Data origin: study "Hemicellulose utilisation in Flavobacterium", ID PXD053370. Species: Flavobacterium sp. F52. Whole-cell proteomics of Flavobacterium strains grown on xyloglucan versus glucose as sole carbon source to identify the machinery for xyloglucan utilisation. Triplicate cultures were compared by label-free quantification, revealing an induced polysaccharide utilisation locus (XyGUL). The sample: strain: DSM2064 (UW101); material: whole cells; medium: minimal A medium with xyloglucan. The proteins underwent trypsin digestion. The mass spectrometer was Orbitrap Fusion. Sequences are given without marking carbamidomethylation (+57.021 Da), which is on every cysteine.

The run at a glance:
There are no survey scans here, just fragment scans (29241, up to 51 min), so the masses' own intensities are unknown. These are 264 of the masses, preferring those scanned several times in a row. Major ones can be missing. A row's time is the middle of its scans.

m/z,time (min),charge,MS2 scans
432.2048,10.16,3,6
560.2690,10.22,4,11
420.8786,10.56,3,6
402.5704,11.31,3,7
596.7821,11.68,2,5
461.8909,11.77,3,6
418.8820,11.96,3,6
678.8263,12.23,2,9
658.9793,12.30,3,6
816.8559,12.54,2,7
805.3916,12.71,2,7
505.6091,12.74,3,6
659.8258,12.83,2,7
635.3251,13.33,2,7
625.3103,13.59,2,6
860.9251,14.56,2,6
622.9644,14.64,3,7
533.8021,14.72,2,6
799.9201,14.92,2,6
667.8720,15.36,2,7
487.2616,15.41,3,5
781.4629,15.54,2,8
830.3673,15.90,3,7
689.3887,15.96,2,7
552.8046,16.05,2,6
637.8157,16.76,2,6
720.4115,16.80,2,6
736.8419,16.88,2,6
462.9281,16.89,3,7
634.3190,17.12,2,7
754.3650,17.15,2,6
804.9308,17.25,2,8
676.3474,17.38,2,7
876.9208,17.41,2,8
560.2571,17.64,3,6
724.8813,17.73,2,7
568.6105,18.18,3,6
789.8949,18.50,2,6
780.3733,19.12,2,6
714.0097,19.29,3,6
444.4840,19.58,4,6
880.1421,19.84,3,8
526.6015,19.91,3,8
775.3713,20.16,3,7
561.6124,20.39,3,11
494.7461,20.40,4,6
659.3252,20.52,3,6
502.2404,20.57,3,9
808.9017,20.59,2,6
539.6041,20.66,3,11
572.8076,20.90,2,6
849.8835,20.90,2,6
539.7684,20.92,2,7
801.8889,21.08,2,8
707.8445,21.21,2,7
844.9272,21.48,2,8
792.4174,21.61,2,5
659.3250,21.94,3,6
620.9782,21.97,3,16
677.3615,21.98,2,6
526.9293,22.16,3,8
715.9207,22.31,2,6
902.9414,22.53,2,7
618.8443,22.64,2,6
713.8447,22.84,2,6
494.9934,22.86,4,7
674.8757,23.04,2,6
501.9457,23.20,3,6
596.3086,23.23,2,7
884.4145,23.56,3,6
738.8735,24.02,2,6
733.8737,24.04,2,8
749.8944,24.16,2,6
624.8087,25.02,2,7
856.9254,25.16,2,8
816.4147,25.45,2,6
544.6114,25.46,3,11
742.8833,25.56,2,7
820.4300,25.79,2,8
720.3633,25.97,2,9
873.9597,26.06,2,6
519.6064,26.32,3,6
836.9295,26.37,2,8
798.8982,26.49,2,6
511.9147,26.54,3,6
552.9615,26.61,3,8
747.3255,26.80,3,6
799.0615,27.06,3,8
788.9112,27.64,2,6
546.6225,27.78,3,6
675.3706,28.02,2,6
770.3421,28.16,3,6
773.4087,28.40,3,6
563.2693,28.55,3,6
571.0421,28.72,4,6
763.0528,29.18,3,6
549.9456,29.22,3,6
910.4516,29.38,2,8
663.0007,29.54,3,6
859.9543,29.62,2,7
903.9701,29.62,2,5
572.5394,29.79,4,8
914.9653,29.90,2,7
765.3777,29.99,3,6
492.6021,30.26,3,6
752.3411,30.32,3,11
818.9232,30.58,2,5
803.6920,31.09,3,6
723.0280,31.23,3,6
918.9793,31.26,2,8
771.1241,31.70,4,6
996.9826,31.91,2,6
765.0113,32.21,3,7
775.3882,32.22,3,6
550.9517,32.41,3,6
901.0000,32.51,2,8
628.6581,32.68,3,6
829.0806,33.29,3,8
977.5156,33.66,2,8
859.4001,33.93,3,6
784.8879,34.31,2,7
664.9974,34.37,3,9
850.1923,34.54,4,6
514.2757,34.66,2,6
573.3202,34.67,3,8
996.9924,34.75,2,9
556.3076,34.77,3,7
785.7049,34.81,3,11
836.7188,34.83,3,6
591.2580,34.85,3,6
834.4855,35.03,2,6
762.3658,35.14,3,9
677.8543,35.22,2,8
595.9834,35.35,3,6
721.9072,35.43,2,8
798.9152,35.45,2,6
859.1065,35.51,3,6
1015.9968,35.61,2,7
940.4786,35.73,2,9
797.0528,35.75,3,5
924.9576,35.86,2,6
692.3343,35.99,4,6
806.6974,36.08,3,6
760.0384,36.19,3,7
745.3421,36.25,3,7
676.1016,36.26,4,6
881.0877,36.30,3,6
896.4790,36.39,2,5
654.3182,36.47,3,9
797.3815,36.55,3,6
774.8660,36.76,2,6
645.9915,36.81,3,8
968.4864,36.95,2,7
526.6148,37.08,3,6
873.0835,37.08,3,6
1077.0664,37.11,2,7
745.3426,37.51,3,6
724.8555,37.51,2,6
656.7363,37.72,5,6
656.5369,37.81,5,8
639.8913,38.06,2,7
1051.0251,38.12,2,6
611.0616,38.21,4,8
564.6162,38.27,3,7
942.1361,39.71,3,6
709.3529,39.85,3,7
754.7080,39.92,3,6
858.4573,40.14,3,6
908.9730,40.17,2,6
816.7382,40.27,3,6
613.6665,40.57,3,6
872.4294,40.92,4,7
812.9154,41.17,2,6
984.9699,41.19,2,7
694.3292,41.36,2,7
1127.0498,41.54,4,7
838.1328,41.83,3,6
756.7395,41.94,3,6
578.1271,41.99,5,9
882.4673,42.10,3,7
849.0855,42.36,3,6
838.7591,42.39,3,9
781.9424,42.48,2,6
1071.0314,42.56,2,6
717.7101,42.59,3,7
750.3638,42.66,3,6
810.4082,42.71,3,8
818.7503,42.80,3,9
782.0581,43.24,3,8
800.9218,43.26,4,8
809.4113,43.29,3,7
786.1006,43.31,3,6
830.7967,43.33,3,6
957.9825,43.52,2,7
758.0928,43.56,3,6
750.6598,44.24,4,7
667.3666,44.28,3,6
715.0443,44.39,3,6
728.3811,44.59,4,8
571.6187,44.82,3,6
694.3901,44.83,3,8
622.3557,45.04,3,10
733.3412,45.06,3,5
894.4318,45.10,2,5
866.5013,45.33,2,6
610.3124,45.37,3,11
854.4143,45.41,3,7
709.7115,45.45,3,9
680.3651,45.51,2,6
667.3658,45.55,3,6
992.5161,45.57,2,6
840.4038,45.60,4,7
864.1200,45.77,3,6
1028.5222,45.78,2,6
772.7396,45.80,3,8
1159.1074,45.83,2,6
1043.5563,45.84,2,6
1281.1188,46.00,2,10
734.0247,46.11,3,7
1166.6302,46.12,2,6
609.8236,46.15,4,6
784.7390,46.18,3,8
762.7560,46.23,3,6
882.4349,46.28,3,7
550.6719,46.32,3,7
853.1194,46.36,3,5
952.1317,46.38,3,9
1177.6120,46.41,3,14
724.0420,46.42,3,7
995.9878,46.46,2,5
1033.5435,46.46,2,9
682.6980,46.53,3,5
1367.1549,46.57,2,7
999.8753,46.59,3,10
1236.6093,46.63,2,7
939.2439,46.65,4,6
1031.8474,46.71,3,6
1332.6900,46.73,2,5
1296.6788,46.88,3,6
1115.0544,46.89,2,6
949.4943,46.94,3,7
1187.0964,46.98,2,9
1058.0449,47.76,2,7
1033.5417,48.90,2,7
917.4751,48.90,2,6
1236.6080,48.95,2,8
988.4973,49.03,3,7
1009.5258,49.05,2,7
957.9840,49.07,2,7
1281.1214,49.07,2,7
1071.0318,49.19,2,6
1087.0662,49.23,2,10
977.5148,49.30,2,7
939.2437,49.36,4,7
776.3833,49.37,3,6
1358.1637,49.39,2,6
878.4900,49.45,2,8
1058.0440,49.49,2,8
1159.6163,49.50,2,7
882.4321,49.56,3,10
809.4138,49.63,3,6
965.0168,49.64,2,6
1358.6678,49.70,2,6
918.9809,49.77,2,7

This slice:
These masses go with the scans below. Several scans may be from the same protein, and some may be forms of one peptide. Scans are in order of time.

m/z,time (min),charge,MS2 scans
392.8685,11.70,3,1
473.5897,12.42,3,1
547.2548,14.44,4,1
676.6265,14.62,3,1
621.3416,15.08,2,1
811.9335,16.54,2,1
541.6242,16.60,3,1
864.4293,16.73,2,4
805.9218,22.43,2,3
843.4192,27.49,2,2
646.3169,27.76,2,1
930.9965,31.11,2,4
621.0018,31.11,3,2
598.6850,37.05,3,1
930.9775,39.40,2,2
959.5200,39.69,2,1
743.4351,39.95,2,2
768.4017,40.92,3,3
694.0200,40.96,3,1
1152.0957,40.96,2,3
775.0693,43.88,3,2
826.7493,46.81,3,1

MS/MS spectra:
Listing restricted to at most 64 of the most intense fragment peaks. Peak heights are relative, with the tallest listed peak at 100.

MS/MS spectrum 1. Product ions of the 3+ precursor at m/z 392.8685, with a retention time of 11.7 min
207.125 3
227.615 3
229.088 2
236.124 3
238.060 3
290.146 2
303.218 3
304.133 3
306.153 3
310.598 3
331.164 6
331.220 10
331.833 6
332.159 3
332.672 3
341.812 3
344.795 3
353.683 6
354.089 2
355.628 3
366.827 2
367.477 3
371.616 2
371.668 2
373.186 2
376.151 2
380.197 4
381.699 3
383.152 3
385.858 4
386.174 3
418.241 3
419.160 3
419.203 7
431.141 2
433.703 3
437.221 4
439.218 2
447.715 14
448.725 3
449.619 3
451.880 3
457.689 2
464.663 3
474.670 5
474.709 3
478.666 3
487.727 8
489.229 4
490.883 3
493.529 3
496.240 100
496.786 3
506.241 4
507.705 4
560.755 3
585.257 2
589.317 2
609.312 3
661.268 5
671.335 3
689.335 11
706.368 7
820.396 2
Rank 1: GKPGMPYDRR
Assignment confidence: 0.99
Protein: HTH-type transcriptional activator RhaS (rhaS_5, A0AAC9D3Z3, Flavobacterium anhuiense)
Assigned peaks: {"y8^2": 496.240, "y7^2": 447.715, "y5-NH3": 689.335, "y2": 331.220, "y8-NH3^2": 487.727, "y6^2": 419.203, "y5": 706.368, "y8^3": 331.164, "y5^2": 353.683, "PGMPYD internal": 661.268, "b5^2": 236.124, "y4": 609.312, "PYD internal": 376.151}

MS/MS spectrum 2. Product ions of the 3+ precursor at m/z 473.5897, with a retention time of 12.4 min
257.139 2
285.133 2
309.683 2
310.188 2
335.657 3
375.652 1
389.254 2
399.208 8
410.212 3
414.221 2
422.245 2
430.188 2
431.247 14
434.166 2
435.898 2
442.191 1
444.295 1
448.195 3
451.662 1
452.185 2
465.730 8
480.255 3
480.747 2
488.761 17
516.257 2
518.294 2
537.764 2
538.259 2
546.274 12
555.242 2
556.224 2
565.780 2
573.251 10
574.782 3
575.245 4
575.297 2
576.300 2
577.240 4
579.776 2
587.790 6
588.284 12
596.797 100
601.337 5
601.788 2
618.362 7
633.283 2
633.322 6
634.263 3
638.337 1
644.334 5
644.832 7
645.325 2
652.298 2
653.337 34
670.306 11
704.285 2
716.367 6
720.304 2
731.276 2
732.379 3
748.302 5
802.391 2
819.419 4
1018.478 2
Rank 1: IITDDKDSSIRR
Assignment confidence: 0.99
Assigned peaks: {"y10^2": 596.797, "y11^2": 653.337, "y8^2": 488.761, "y7^2": 431.247, "y9^2": 546.274, "y10-NH3^2": 588.284, "y5": 618.362, "y11-NH3^2": 644.832, "y6-NH3": 716.367, "y10-H2O^2": 587.790, "y11-H2O^2": 644.334, "y5-NH3": 601.337, "y8-NH3^2": 480.255, "y11^3": 435.898, "y9-NH3^2": 537.764, "y5^2": 309.683, "y7-H2O^2": 422.245, "y3": 444.295}

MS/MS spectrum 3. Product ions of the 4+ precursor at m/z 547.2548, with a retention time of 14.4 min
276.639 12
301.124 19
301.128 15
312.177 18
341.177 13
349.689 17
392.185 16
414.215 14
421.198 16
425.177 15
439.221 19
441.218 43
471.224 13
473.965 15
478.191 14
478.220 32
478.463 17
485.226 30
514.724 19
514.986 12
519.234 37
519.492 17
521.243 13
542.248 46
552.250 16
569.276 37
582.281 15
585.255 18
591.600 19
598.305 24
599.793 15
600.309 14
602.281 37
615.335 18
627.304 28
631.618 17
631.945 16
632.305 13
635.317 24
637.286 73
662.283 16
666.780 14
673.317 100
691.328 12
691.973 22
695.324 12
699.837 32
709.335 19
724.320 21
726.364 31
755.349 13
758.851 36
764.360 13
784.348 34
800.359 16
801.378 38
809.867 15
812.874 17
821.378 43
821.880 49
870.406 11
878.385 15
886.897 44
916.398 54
Rank 1: IYHMNEEATRAEATQEHR
Assignment confidence: 0.99
Assigned peaks: {"y16^3": 637.286, "y14^2 iso1": 821.880, "y15^2": 886.897, "y3": 441.218, "y14^2": 821.378, "y4": 569.276, "b13^2": 758.851, "y12^2": 699.837, "y16^4": 478.220, "y11^2": 635.317, "y15^3": 591.600, "y2": 312.177, "y14-NH3^2": 812.874, "b14-H2O^2": 800.359, "y4-NH3": 552.250, "y10^2": 599.793, "y15-NH3^2": 878.385, "b3": 414.215, "y13-H2O^2": 755.349, "y8^2": 471.224, "y13^2": 764.360, "y12-NH3^2": 691.328, "y7": 870.406}

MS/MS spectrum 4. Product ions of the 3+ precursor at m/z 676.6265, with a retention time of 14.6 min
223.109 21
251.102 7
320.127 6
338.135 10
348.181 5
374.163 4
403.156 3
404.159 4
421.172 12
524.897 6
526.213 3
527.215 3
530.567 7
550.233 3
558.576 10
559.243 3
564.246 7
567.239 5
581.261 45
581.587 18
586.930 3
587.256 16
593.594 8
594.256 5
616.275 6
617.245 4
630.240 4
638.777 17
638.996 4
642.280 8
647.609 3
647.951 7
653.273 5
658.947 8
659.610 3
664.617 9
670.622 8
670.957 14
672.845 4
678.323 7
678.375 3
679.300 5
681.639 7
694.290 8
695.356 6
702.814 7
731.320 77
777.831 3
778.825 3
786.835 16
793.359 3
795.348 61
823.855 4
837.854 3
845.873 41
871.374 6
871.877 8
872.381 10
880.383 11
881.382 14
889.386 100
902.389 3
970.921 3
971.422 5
Rank 1: no peptide assigned

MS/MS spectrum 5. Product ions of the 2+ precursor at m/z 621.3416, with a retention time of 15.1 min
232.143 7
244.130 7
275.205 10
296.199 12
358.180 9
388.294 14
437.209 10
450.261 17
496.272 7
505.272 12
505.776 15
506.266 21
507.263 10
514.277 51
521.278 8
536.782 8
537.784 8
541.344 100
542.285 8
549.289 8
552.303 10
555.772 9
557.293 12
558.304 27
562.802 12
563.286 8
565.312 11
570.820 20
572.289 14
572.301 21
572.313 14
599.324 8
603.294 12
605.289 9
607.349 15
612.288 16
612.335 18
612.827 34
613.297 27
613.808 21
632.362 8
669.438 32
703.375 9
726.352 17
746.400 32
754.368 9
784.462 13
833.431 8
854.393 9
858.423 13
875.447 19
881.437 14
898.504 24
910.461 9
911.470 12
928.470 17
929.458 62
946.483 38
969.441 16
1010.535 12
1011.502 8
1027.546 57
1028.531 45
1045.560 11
Rank 1: TIENDKPVIGR
Assignment confidence: 0.99
Assigned peaks: {"y5": 541.344, "y9": 1027.546, "y9^2": 514.277, "parent-NH3^2": 612.827, "y6": 669.438, "y8": 898.504, "y10^2": 570.820, "parent-H2O^2": 612.335, "b9^2": 505.776, "y7": 784.462, "y9-H2O^2": 505.272, "b9": 1010.535}

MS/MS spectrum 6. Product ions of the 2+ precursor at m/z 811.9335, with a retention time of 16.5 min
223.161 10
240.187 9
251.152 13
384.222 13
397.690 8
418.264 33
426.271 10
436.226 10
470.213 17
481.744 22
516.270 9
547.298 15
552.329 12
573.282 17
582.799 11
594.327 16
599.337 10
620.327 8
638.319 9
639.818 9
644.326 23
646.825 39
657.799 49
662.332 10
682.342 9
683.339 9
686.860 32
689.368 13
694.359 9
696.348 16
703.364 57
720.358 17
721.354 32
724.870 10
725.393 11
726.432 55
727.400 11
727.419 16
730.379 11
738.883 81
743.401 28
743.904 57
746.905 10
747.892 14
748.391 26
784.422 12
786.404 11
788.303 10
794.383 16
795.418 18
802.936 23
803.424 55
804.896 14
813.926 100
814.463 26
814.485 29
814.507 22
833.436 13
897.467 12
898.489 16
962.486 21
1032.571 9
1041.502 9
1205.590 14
Rank 1: HLGQHFLKDESIAK
Assignment confidence: 0.99
Protein: Ribosomal RNA small subunit methyltransferase A (rsmA, A0AAC9D3F2, Flavobacterium anhuiense)
Assigned peaks: {"b13^2": 738.883, "b12^2": 703.364, "parent-NH3^2": 803.424, "b11^2": 646.825, "y4": 418.264, "y12^2": 686.860, "y13^2": 743.401, "y6-H2O": 644.326, "parent-H2O^2": 802.936, "b6": 720.358, "b5": 573.282, "GQHF internal": 470.213, "y10^2": 594.327, "y5": 547.298, "b10": 1205.590, "b7": 833.436, "b2": 251.152, "b13-NH3^2": 730.379, "b4": 436.226, "y6": 662.332, "b11-NH3^2": 638.319, "b12-H2O^2": 694.359, "y9-H2O": 1032.571}

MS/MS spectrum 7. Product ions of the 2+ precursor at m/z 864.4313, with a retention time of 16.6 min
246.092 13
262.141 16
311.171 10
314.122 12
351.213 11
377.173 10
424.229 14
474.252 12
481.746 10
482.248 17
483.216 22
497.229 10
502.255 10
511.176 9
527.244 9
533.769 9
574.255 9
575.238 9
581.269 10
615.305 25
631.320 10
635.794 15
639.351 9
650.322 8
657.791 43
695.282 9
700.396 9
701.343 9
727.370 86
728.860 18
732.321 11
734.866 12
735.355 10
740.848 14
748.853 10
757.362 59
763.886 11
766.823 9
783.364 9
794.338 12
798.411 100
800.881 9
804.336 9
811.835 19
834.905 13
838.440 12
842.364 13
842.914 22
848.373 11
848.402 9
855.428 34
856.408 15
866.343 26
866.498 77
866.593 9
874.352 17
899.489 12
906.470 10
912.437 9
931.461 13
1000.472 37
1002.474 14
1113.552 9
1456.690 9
Rank 1: TIGGTANLSDAPPRDDK
Assignment confidence: 0.99
Assigned peaks: {"y7": 798.411, "y6": 727.370, "y15^2": 757.362, "y9": 1000.472, "parent-H2O^2": 855.428, "b7": 615.305, "y14^2": 728.860, "y2": 262.141, "PPR internal": 351.213, "b4-H2O": 311.171, "PPRDD internal": 581.269, "y3": 377.173, "y15-NH3^2": 748.853, "y10": 1113.552, "y14": 1456.690, "b10-H2O": 912.437}

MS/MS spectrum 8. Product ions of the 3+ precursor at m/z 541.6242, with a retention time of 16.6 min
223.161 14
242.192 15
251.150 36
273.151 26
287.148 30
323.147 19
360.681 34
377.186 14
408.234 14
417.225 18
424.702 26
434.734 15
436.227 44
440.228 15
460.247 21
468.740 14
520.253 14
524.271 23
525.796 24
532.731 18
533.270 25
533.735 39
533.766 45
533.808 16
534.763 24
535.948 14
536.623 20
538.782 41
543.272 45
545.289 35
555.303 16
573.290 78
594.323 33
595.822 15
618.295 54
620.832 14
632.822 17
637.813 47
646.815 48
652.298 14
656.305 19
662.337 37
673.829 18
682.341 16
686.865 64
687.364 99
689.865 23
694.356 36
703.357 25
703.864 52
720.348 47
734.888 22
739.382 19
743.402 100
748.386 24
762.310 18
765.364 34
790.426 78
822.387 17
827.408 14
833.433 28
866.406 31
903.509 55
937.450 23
The same neutral mass as scan 6, at another charge and at about the same time. Recurring here: that scan's b6, b7, b11^2, b12^2, y6, y10^2, y12^2 and y13^2.
Rank 1: HLGQHFLKDESIAK
Assignment confidence: 0.99
Protein: Ribosomal RNA small subunit methyltransferase A (rsmA, A0AAC9D3F2, Flavobacterium anhuiense)
Assigned peaks: {"y13^2": 743.402, "y12^2 iso1": 687.364, "y7": 790.426, "b5": 573.290, "y12^2": 686.865, "y8": 903.509, "b11^2": 646.815, "b6": 720.348, "b11-H2O^2": 637.813, "b4": 436.227, "b9^2": 538.782, "y6": 662.337, "b2": 251.150, "b12-H2O^2": 694.356, "a5": 545.289, "b6^2": 360.681, "y10^2": 594.323, "b5^2": 287.148, "b7": 833.433, "b12^2": 703.357, "y9^2": 525.796, "y13-NH3^2": 734.888, "GQH internal": 323.147, "b7^2": 417.225, "a4": 408.234, "parent-NH3^3": 535.948}
Likely also present: RAFENFTAK [z=2] - b5 618.295, b6 765.364, b7 866.406, b8 937.450

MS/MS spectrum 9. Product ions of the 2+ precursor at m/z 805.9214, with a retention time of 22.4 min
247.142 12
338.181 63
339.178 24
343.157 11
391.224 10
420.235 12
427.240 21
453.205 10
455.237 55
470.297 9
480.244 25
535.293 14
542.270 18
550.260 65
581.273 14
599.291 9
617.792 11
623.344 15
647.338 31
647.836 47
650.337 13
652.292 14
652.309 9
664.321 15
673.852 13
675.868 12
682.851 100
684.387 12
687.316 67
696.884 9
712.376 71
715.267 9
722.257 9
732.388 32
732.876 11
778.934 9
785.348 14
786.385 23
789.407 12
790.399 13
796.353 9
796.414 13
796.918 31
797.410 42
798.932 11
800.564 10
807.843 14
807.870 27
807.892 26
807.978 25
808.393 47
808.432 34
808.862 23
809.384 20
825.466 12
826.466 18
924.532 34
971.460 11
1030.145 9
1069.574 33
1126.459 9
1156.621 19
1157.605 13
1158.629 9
Rank 1: FVAHSGLIVHPDYR
Assignment confidence: 0.99
Protein: N-acetylglutamate synthase, GNAT family (BB050_04257, A0AAC9GK52, Flavobacterium anhuiense)
Assigned peaks: {"y12^2": 682.851, "b7": 712.376, "y5": 687.316, "y4": 550.260, "y2": 338.181, "b4": 455.237, "y11^2 iso1": 647.836, "parent-NH3^2": 797.410, "b9": 924.532, "y9": 1069.574, "y13^2": 732.388, "parent-H2O^2": 796.918, "y11^2": 647.338, "y6": 786.385, "a4": 427.240, "y10": 1156.621, "b5": 542.270, "b6-H2O": 581.273, "y9^2": 535.293, "y12-H2O^2": 673.852, "b2": 247.142, "b8": 825.466, "y3": 453.205, "b6": 599.291, "b11": 1158.629}

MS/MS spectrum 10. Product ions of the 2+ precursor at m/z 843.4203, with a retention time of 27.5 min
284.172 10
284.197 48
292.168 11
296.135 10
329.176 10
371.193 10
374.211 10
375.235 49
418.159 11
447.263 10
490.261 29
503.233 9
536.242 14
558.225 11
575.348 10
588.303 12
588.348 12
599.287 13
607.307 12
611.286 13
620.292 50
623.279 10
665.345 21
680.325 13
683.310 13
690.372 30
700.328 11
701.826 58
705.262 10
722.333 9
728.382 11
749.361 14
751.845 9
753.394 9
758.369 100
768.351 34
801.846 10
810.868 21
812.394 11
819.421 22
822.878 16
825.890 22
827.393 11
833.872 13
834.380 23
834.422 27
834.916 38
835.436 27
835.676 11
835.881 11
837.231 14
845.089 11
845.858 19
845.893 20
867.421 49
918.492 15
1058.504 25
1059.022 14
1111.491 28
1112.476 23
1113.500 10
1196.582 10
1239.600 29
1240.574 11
Rank 1: GLLYKDEVYDDSIR
Assignment confidence: 0.99
Protein: S1 RNA binding protein (BB050_03696, A0A1G5FN84, Flavobacterium anhuiense)
Assigned peaks: {"y12^2": 758.369, "y11^2": 701.826, "y10^2": 620.292, "y7": 867.421, "y3": 375.235, "b3": 284.197, "parent-NH3^2": 834.916, "y6": 768.351, "y4": 490.261, "y9": 1111.491, "parent-H2O^2": 834.422, "b7": 819.421, "b8": 918.492, "y12-H2O^2": 749.361, "y10-H2O^2": 611.286, "YK internal": 292.168, "b4": 447.263, "b10": 1196.582}

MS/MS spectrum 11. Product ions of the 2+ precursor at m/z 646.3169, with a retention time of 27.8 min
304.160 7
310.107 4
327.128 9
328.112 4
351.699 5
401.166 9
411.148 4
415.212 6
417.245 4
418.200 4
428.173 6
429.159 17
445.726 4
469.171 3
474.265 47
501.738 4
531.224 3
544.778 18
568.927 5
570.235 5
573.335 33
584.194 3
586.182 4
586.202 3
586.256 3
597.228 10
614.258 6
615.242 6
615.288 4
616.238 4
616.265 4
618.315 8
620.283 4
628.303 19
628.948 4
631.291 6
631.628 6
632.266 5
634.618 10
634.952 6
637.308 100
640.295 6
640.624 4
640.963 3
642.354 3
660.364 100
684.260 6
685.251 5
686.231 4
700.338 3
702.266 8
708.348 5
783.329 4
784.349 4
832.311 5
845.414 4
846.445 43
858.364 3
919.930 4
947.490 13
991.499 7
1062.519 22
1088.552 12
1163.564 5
Rank 1: QTDTWSVGLER
Assignment confidence: 0.99
Assigned peaks: {"parent-H2O^2": 637.308, "y6": 660.364, "y4": 474.265, "y7": 846.445, "y5": 573.335, "y9": 1062.519, "b4-NH3": 429.159, "y8": 947.490, "b3-H2O": 327.128, "b6-NH3": 702.266, "y2": 304.160, "b5-NH3": 615.242, "b5-H2O": 614.258, "y7-NH3^2": 415.212, "b4-H2O": 428.173, "b5": 632.266, "y10": 1163.564, "y3": 417.245, "b3-NH3": 328.112, "y6-H2O": 642.354, "b8-NH3": 858.364}

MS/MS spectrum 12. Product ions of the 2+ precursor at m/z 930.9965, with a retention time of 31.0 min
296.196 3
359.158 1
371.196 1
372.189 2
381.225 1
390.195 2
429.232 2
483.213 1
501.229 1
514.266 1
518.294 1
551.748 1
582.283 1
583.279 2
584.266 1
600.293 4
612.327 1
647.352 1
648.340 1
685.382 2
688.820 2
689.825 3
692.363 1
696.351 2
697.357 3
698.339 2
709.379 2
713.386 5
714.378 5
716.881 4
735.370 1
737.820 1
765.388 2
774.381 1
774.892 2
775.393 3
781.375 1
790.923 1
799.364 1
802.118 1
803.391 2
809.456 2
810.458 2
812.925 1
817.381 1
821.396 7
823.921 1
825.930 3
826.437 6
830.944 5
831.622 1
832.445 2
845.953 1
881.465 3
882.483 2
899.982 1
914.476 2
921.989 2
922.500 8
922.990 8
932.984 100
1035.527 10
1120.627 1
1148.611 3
Rank 1: VTLDGNLLTISSEKENK
Assignment confidence: 0.99
Assigned peaks: {"y9": 1035.527, "parent-NH3^2": 922.500, "y7": 821.396, "b7": 713.386, "y15^2": 830.944, "b6": 600.293, "y13^2": 716.881, "y16^2": 881.465, "y10": 1148.611, "b3-H2O": 296.196, "a7": 685.382, "y7-H2O": 803.391, "parent-H2O^2": 921.989, "b6-NH3": 583.279, "y3-H2O": 372.189, "b4": 429.232, "y14-H2O^2": 765.388, "b7-NH3": 696.351, "y3": 390.195, "b6-H2O": 582.283, "y4": 518.294, "EKEN internal": 501.229}

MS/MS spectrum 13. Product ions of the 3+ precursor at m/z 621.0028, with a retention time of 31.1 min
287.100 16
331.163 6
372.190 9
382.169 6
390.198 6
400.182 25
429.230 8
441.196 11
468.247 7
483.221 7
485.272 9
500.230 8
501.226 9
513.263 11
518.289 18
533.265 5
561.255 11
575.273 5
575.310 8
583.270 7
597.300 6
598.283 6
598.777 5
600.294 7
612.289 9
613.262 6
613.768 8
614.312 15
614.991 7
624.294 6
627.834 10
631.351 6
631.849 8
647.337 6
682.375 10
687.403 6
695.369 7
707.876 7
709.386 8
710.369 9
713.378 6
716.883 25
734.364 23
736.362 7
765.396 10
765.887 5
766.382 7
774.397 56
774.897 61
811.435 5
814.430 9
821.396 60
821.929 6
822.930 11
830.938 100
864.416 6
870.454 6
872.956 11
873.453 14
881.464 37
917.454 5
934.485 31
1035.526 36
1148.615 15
Same neutral mass as scan 12, in a different charge state and at about the same time. Recurring here: scan 12's y3, y4, y7, y9, y10, y13^2, y15^2 and y16^2.
Rank 1: VTLDGNLLTISSEKENK
Assignment confidence: 0.99
Assigned peaks: {"y15^2": 830.938, "y14^2 iso1": 774.897, "y7": 821.396, "y14^2": 774.397, "y16^2": 881.464, "y9": 1035.526, "y8": 934.485, "LDGN internal": 400.182, "y13^2": 716.883, "y6": 734.364, "y4": 518.289, "DGN internal": 287.100, "y10": 1148.615, "y16-NH3^2 iso1": 873.453, "y16-NH3^2": 872.956, "y14-H2O^2": 765.396, "y3-H2O": 372.190, "EKEN internal": 501.226, "y11^2 iso1": 631.849, "b4": 429.230, "b6": 600.294, "parent-H2O^3": 614.991, "b5-H2O": 468.247, "b6-NH3": 583.270, "y14-NH3^2 iso1": 766.382, "b7-H2O": 695.369, "y13-H2O^2": 707.876, "y11^2": 631.351, "y15-H2O^2": 821.929, "b7": 713.378, "y5": 647.337, "y3": 390.198, "y14-NH3^2": 765.887, "y8-NH3": 917.454}

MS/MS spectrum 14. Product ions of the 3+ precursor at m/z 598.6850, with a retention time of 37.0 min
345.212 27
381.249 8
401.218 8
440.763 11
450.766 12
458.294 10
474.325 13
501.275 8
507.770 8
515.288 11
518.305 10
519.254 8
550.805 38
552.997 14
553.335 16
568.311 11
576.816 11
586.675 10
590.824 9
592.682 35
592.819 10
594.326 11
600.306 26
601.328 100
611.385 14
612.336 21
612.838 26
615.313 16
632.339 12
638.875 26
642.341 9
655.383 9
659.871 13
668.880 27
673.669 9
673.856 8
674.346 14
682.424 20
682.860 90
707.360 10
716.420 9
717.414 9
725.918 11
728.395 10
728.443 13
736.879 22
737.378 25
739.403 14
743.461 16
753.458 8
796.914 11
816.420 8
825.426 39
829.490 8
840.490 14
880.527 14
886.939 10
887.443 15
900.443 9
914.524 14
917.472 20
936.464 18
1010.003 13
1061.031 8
Rank 1: HPLGIPIWHTAIIPTK
Assignment confidence: 0.99
Assigned peaks: {"parent-H2O^3": 592.682, "y3": 345.212, "b12^2": 668.880, "b11^2 iso1": 612.838, "y11^2": 638.875, "b11^2": 612.336, "y7": 743.461, "y15^3 iso1": 553.335, "y8": 880.527, "b8": 914.524, "y15^3": 552.997, "b7": 728.443, "b12-H2O^2": 659.871, "b10^2": 576.816, "y8^2": 440.763, "y4": 458.294, "b5": 518.305, "b13-H2O^2": 716.420, "PLGI internal": 381.249}

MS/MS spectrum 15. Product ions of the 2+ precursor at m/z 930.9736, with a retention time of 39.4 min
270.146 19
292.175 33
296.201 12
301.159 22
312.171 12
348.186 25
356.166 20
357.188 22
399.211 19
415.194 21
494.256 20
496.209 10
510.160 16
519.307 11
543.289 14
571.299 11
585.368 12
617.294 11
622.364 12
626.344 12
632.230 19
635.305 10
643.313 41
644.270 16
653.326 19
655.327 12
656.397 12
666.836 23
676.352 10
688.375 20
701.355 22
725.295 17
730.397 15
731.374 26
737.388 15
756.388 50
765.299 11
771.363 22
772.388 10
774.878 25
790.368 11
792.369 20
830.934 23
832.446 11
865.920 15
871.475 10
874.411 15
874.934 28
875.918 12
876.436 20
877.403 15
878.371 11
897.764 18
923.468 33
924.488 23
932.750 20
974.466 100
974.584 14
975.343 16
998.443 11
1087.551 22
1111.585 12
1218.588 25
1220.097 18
Rank 1: ISISELMLPSHTNFSGK
Assignment confidence: 0.90
Assigned peaks: {"y9": 974.466, "b7-H2O": 756.388, "y11": 1218.588, "y15^2": 830.934, "y10": 1087.551, "y6": 653.326, "y16-NH3^2": 865.920, "y8": 877.403, "b3-H2O": 296.201, "y6-H2O": 635.305}

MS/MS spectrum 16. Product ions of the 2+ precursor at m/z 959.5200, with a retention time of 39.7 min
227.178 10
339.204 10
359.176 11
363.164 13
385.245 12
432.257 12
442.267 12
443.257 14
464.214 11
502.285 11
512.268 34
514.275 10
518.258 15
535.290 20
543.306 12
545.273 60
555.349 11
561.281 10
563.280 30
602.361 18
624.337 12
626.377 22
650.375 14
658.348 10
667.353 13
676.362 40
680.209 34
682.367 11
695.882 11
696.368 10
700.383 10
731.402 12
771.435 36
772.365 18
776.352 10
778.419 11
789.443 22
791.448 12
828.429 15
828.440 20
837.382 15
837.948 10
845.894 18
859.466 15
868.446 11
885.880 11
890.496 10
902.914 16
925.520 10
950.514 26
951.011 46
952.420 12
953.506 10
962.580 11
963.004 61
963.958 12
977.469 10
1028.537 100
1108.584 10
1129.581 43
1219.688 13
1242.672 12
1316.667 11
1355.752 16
Rank 1: AYGATVILTPAEEGIIGSR
Assignment confidence: 0.99
Assigned peaks: {"y10": 1028.537, "b6-H2O": 545.273, "parent-NH3^2": 951.011, "y11": 1129.581, "b7": 676.362, "b8-H2O": 771.435, "b6": 563.280, "parent-H2O^2": 950.514, "b8": 789.443, "a6": 535.290, "y6": 602.361, "y13": 1355.752, "b4": 363.164, "y12": 1242.672, "y4": 432.257, "y7": 731.402, "ATVI internal": 385.245, "b13": 1316.667, "b5": 464.214, "b9": 890.496, "b7-H2O": 658.348}

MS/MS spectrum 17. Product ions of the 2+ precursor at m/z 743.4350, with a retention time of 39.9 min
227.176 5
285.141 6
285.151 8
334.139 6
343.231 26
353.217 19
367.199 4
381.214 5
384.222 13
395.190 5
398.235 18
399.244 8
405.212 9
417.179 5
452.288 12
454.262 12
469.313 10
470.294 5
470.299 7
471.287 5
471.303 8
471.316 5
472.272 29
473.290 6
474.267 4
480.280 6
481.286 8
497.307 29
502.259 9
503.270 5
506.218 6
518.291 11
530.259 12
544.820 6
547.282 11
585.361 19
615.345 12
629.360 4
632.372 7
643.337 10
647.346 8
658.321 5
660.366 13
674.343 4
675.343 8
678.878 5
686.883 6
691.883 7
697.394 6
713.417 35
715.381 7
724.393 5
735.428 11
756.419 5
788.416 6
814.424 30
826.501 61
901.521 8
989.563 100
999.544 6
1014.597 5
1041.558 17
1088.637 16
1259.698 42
Rank 1: LLGNVYLQIEPVK
Assignment confidence: 0.99
Assigned peaks: {"y8": 989.563, "y7": 826.501, "y11": 1259.698, "y6": 713.417, "b5": 497.307, "y4": 472.272, "y3": 343.231, "y5": 585.361, "b4": 398.235, "y9": 1088.637, "LGNV internal": 384.222, "b6": 660.366, "y4-H2O": 454.262, "b6-NH3": 643.337, "a5": 469.313, "YLQ internal": 405.212, "b8": 901.521, "a6": 632.372, "y9^2": 544.820, "b5-NH3": 480.280, "y12^2": 686.883, "b7-NH3": 756.419, "b9": 1014.597, "b4-NH3": 381.214, "b2": 227.176}

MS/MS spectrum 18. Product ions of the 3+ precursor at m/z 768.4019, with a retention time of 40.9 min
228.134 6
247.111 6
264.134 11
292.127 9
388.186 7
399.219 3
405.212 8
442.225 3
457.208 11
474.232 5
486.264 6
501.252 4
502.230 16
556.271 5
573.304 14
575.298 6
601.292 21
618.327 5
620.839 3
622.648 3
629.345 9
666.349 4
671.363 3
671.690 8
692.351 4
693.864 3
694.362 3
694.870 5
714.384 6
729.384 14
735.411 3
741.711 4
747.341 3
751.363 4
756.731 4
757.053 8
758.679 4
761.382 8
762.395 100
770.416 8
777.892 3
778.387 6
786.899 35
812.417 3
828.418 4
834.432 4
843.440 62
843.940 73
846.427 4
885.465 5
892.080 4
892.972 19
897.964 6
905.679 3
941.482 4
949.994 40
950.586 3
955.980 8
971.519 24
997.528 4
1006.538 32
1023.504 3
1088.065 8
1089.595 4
Rank 1: QYLNVLDAETGKPIWEDAIK
Assignment confidence: 0.99
Assigned peaks: {"parent-H2O^3": 762.395, "y15^2 iso1": 843.940, "y15^2": 843.440, "y17^2": 949.994, "y14^2": 786.899, "y18^2": 1006.538, "y8": 971.519, "b5-NH3": 601.292, "y16^2": 892.972, "b4-NH3": 502.230, "y13^2": 729.384, "a2": 264.134, "b2": 292.127, "y11^2": 629.345, "y19^2": 1088.065, "y6": 761.382, "b3": 405.212, "b3-NH3": 388.186, "y5": 575.298, "LN internal": 228.134, "b6-NH3": 714.384, "y14-NH3^2": 778.387, "y8^2": 486.264, "b5": 618.327, "y12^2 iso2": 694.870, "y15-H2O^2": 834.432, "b4-H2O": 501.252, "y17-NH3^2": 941.482, "b7-H2O": 828.418, "y18-H2O^2": 997.528, "b7": 846.427, "y12^2 iso1": 694.362, "y11-NH3^2": 620.839, "y12^2": 693.864, "y14-H2O^2": 777.892, "y18^3": 671.363}

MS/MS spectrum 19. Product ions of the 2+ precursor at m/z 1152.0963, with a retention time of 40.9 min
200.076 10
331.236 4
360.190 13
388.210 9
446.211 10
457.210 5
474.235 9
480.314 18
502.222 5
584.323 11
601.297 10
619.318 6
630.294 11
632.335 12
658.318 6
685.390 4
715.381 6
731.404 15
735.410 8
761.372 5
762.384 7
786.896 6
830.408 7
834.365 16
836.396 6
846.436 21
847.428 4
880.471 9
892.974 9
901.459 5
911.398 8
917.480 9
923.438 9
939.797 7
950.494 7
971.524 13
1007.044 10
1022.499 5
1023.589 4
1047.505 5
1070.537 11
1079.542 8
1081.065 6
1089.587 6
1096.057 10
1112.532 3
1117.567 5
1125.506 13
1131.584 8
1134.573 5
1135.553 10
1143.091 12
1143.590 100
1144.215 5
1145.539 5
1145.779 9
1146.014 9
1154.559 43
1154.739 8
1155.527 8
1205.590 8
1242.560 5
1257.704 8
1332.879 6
The same neutral mass as scan 18, in a different charge state and at about the same time. The peaks in common include that scan's b7, y6, y8, y14^2 and y16^2.
Rank 1: QYLNVLDAETGKPIWEDAIK
Assignment confidence: 0.98
Assigned peaks: {"parent-NH3^2": 1143.590, "b7": 846.436, "b6": 731.404, "y8": 971.524, "parent-H2O^2": 1143.091, "b19-NH3^2": 1070.537, "b5-NH3": 601.297, "y16^2": 892.974, "b8": 917.480, "y19-NH3^2": 1079.542, "y11": 1257.704, "b12-NH3^2": 658.318, "b13^2": 715.381, "y14^2": 786.896, "b4-NH3": 502.222, "y6": 761.372, "b18^2": 1022.499, "y3": 331.236}

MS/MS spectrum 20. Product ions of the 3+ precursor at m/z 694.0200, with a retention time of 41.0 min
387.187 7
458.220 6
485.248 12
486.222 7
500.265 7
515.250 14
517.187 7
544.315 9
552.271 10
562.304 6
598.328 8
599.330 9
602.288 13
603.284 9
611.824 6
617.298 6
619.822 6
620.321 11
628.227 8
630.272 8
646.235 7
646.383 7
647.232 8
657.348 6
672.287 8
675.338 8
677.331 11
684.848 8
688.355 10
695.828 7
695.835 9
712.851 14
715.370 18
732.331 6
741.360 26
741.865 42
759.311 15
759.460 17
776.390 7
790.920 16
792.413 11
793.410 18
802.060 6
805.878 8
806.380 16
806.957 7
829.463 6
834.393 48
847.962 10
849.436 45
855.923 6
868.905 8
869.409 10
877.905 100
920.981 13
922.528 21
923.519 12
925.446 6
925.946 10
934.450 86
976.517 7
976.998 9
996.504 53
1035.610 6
Rank 1: VILSGEGADEIFGGHLYFR
Assignment confidence: 0.99
Assigned peaks: {"y16^2": 877.905, "y17^2": 934.450, "y8": 996.504, "y15^2": 834.393, "y7": 849.436, "b15^2": 741.865, "y13^2": 741.360, "y12^2": 712.851, "y3": 485.248, "y11^2": 677.331, "y6": 792.413, "y16-H2O^2 iso1": 869.409, "y17-NH3^2": 925.946, "b6": 599.330, "y4": 598.328, "y16-H2O^2": 868.905, "y14^2": 805.878, "LSGE internal": 387.187, "y17-H2O^2": 925.446, "y10^2": 619.822}

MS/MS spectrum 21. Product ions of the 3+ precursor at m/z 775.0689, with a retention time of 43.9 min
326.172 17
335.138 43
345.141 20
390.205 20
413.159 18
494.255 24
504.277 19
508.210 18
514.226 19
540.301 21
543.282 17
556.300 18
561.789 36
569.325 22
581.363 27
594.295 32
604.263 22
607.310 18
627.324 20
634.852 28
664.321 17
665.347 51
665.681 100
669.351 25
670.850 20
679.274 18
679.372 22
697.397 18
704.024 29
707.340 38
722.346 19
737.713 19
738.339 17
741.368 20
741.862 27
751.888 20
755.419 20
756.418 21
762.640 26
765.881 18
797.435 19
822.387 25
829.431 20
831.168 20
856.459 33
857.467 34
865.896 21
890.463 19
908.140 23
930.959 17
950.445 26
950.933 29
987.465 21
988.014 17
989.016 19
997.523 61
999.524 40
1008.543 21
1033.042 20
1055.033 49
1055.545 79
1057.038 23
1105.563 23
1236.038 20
Rank 1: ITDPIEKIPEEAMTMILHGGK
Assignment confidence: 0.99
Assigned peaks: {"y18^3 iso1": 665.681, "y18^2": 997.523, "y18^3": 665.347, "y19^2": 1055.033, "y13^2": 707.340, "y8 iso1": 857.467, "y8": 856.459, "y11^2": 594.295, "PIEKI internal": 581.363, "b6": 669.351, "y9^2": 494.255, "y20^2": 1105.563, "b5": 540.301, "y7": 755.419, "b7": 797.435, "y18-NH3^2": 989.016}

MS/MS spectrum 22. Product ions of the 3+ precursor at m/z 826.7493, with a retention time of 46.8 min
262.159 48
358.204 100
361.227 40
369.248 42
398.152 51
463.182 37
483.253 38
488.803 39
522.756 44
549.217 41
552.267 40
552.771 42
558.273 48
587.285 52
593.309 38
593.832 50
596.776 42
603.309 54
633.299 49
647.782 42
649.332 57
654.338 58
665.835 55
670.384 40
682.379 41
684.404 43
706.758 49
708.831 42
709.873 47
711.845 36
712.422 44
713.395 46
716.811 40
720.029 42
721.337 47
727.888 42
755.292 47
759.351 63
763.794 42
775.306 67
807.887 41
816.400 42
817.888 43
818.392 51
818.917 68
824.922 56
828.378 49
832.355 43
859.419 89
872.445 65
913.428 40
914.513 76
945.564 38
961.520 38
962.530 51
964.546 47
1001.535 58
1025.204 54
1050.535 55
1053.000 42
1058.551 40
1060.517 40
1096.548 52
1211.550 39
Rank 1: WTQSVQQMIADGATLFTEIGPGK
Assignment confidence: 0.60
Assigned peaks: {"y4": 358.204, "y9": 961.520}

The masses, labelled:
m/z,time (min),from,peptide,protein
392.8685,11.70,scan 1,GKPGMPYDRR,HTH-type transcriptional activator RhaS (A0AAC9D3Z3)
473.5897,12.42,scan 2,IITDDKDSSIRR,-
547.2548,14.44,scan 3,IYHMNEEATRAEATQEHR,-
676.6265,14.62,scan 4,not assigned,-
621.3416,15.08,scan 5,TIENDKPVIGR,-
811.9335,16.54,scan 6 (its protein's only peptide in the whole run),HLGQHFLKDESIAK,rsmA (rests on one peptide)
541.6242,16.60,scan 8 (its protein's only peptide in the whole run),HLGQHFLKDESIAK,rsmA (rests on one peptide)
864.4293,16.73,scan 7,TIGGTANLSDAPPRDDK,-
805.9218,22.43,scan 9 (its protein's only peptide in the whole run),FVAHSGLIVHPDYR,"N-acetylglutamate synthase, GNAT family (A0AAC9GK52) (rests on one peptide)"
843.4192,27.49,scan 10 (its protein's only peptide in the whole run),GLLYKDEVYDDSIR,S1 RNA binding protein (A0A1G5FN84) (rests on one peptide)
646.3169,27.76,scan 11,QTDTWSVGLER,-
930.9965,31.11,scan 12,VTLDGNLLTISSEKENK,-
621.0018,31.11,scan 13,VTLDGNLLTISSEKENK,-
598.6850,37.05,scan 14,HPLGIPIWHTAIIPTK,-
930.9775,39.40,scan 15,ISISELMLPSHTNFSGK,-
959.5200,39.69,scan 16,AYGATVILTPAEEGIIGSR,-
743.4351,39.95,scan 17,LLGNVYLQIEPVK,-
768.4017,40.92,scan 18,QYLNVLDAETGKPIWEDAIK,-
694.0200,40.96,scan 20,VILSGEGADEIFGGHLYFR,-
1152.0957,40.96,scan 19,QYLNVLDAETGKPIWEDAIK,-
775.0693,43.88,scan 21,ITDPIEKIPEEAMTMILHGGK,-
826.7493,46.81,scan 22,WTQSVQQMIADGATLFTEIGPGK (uncertain),-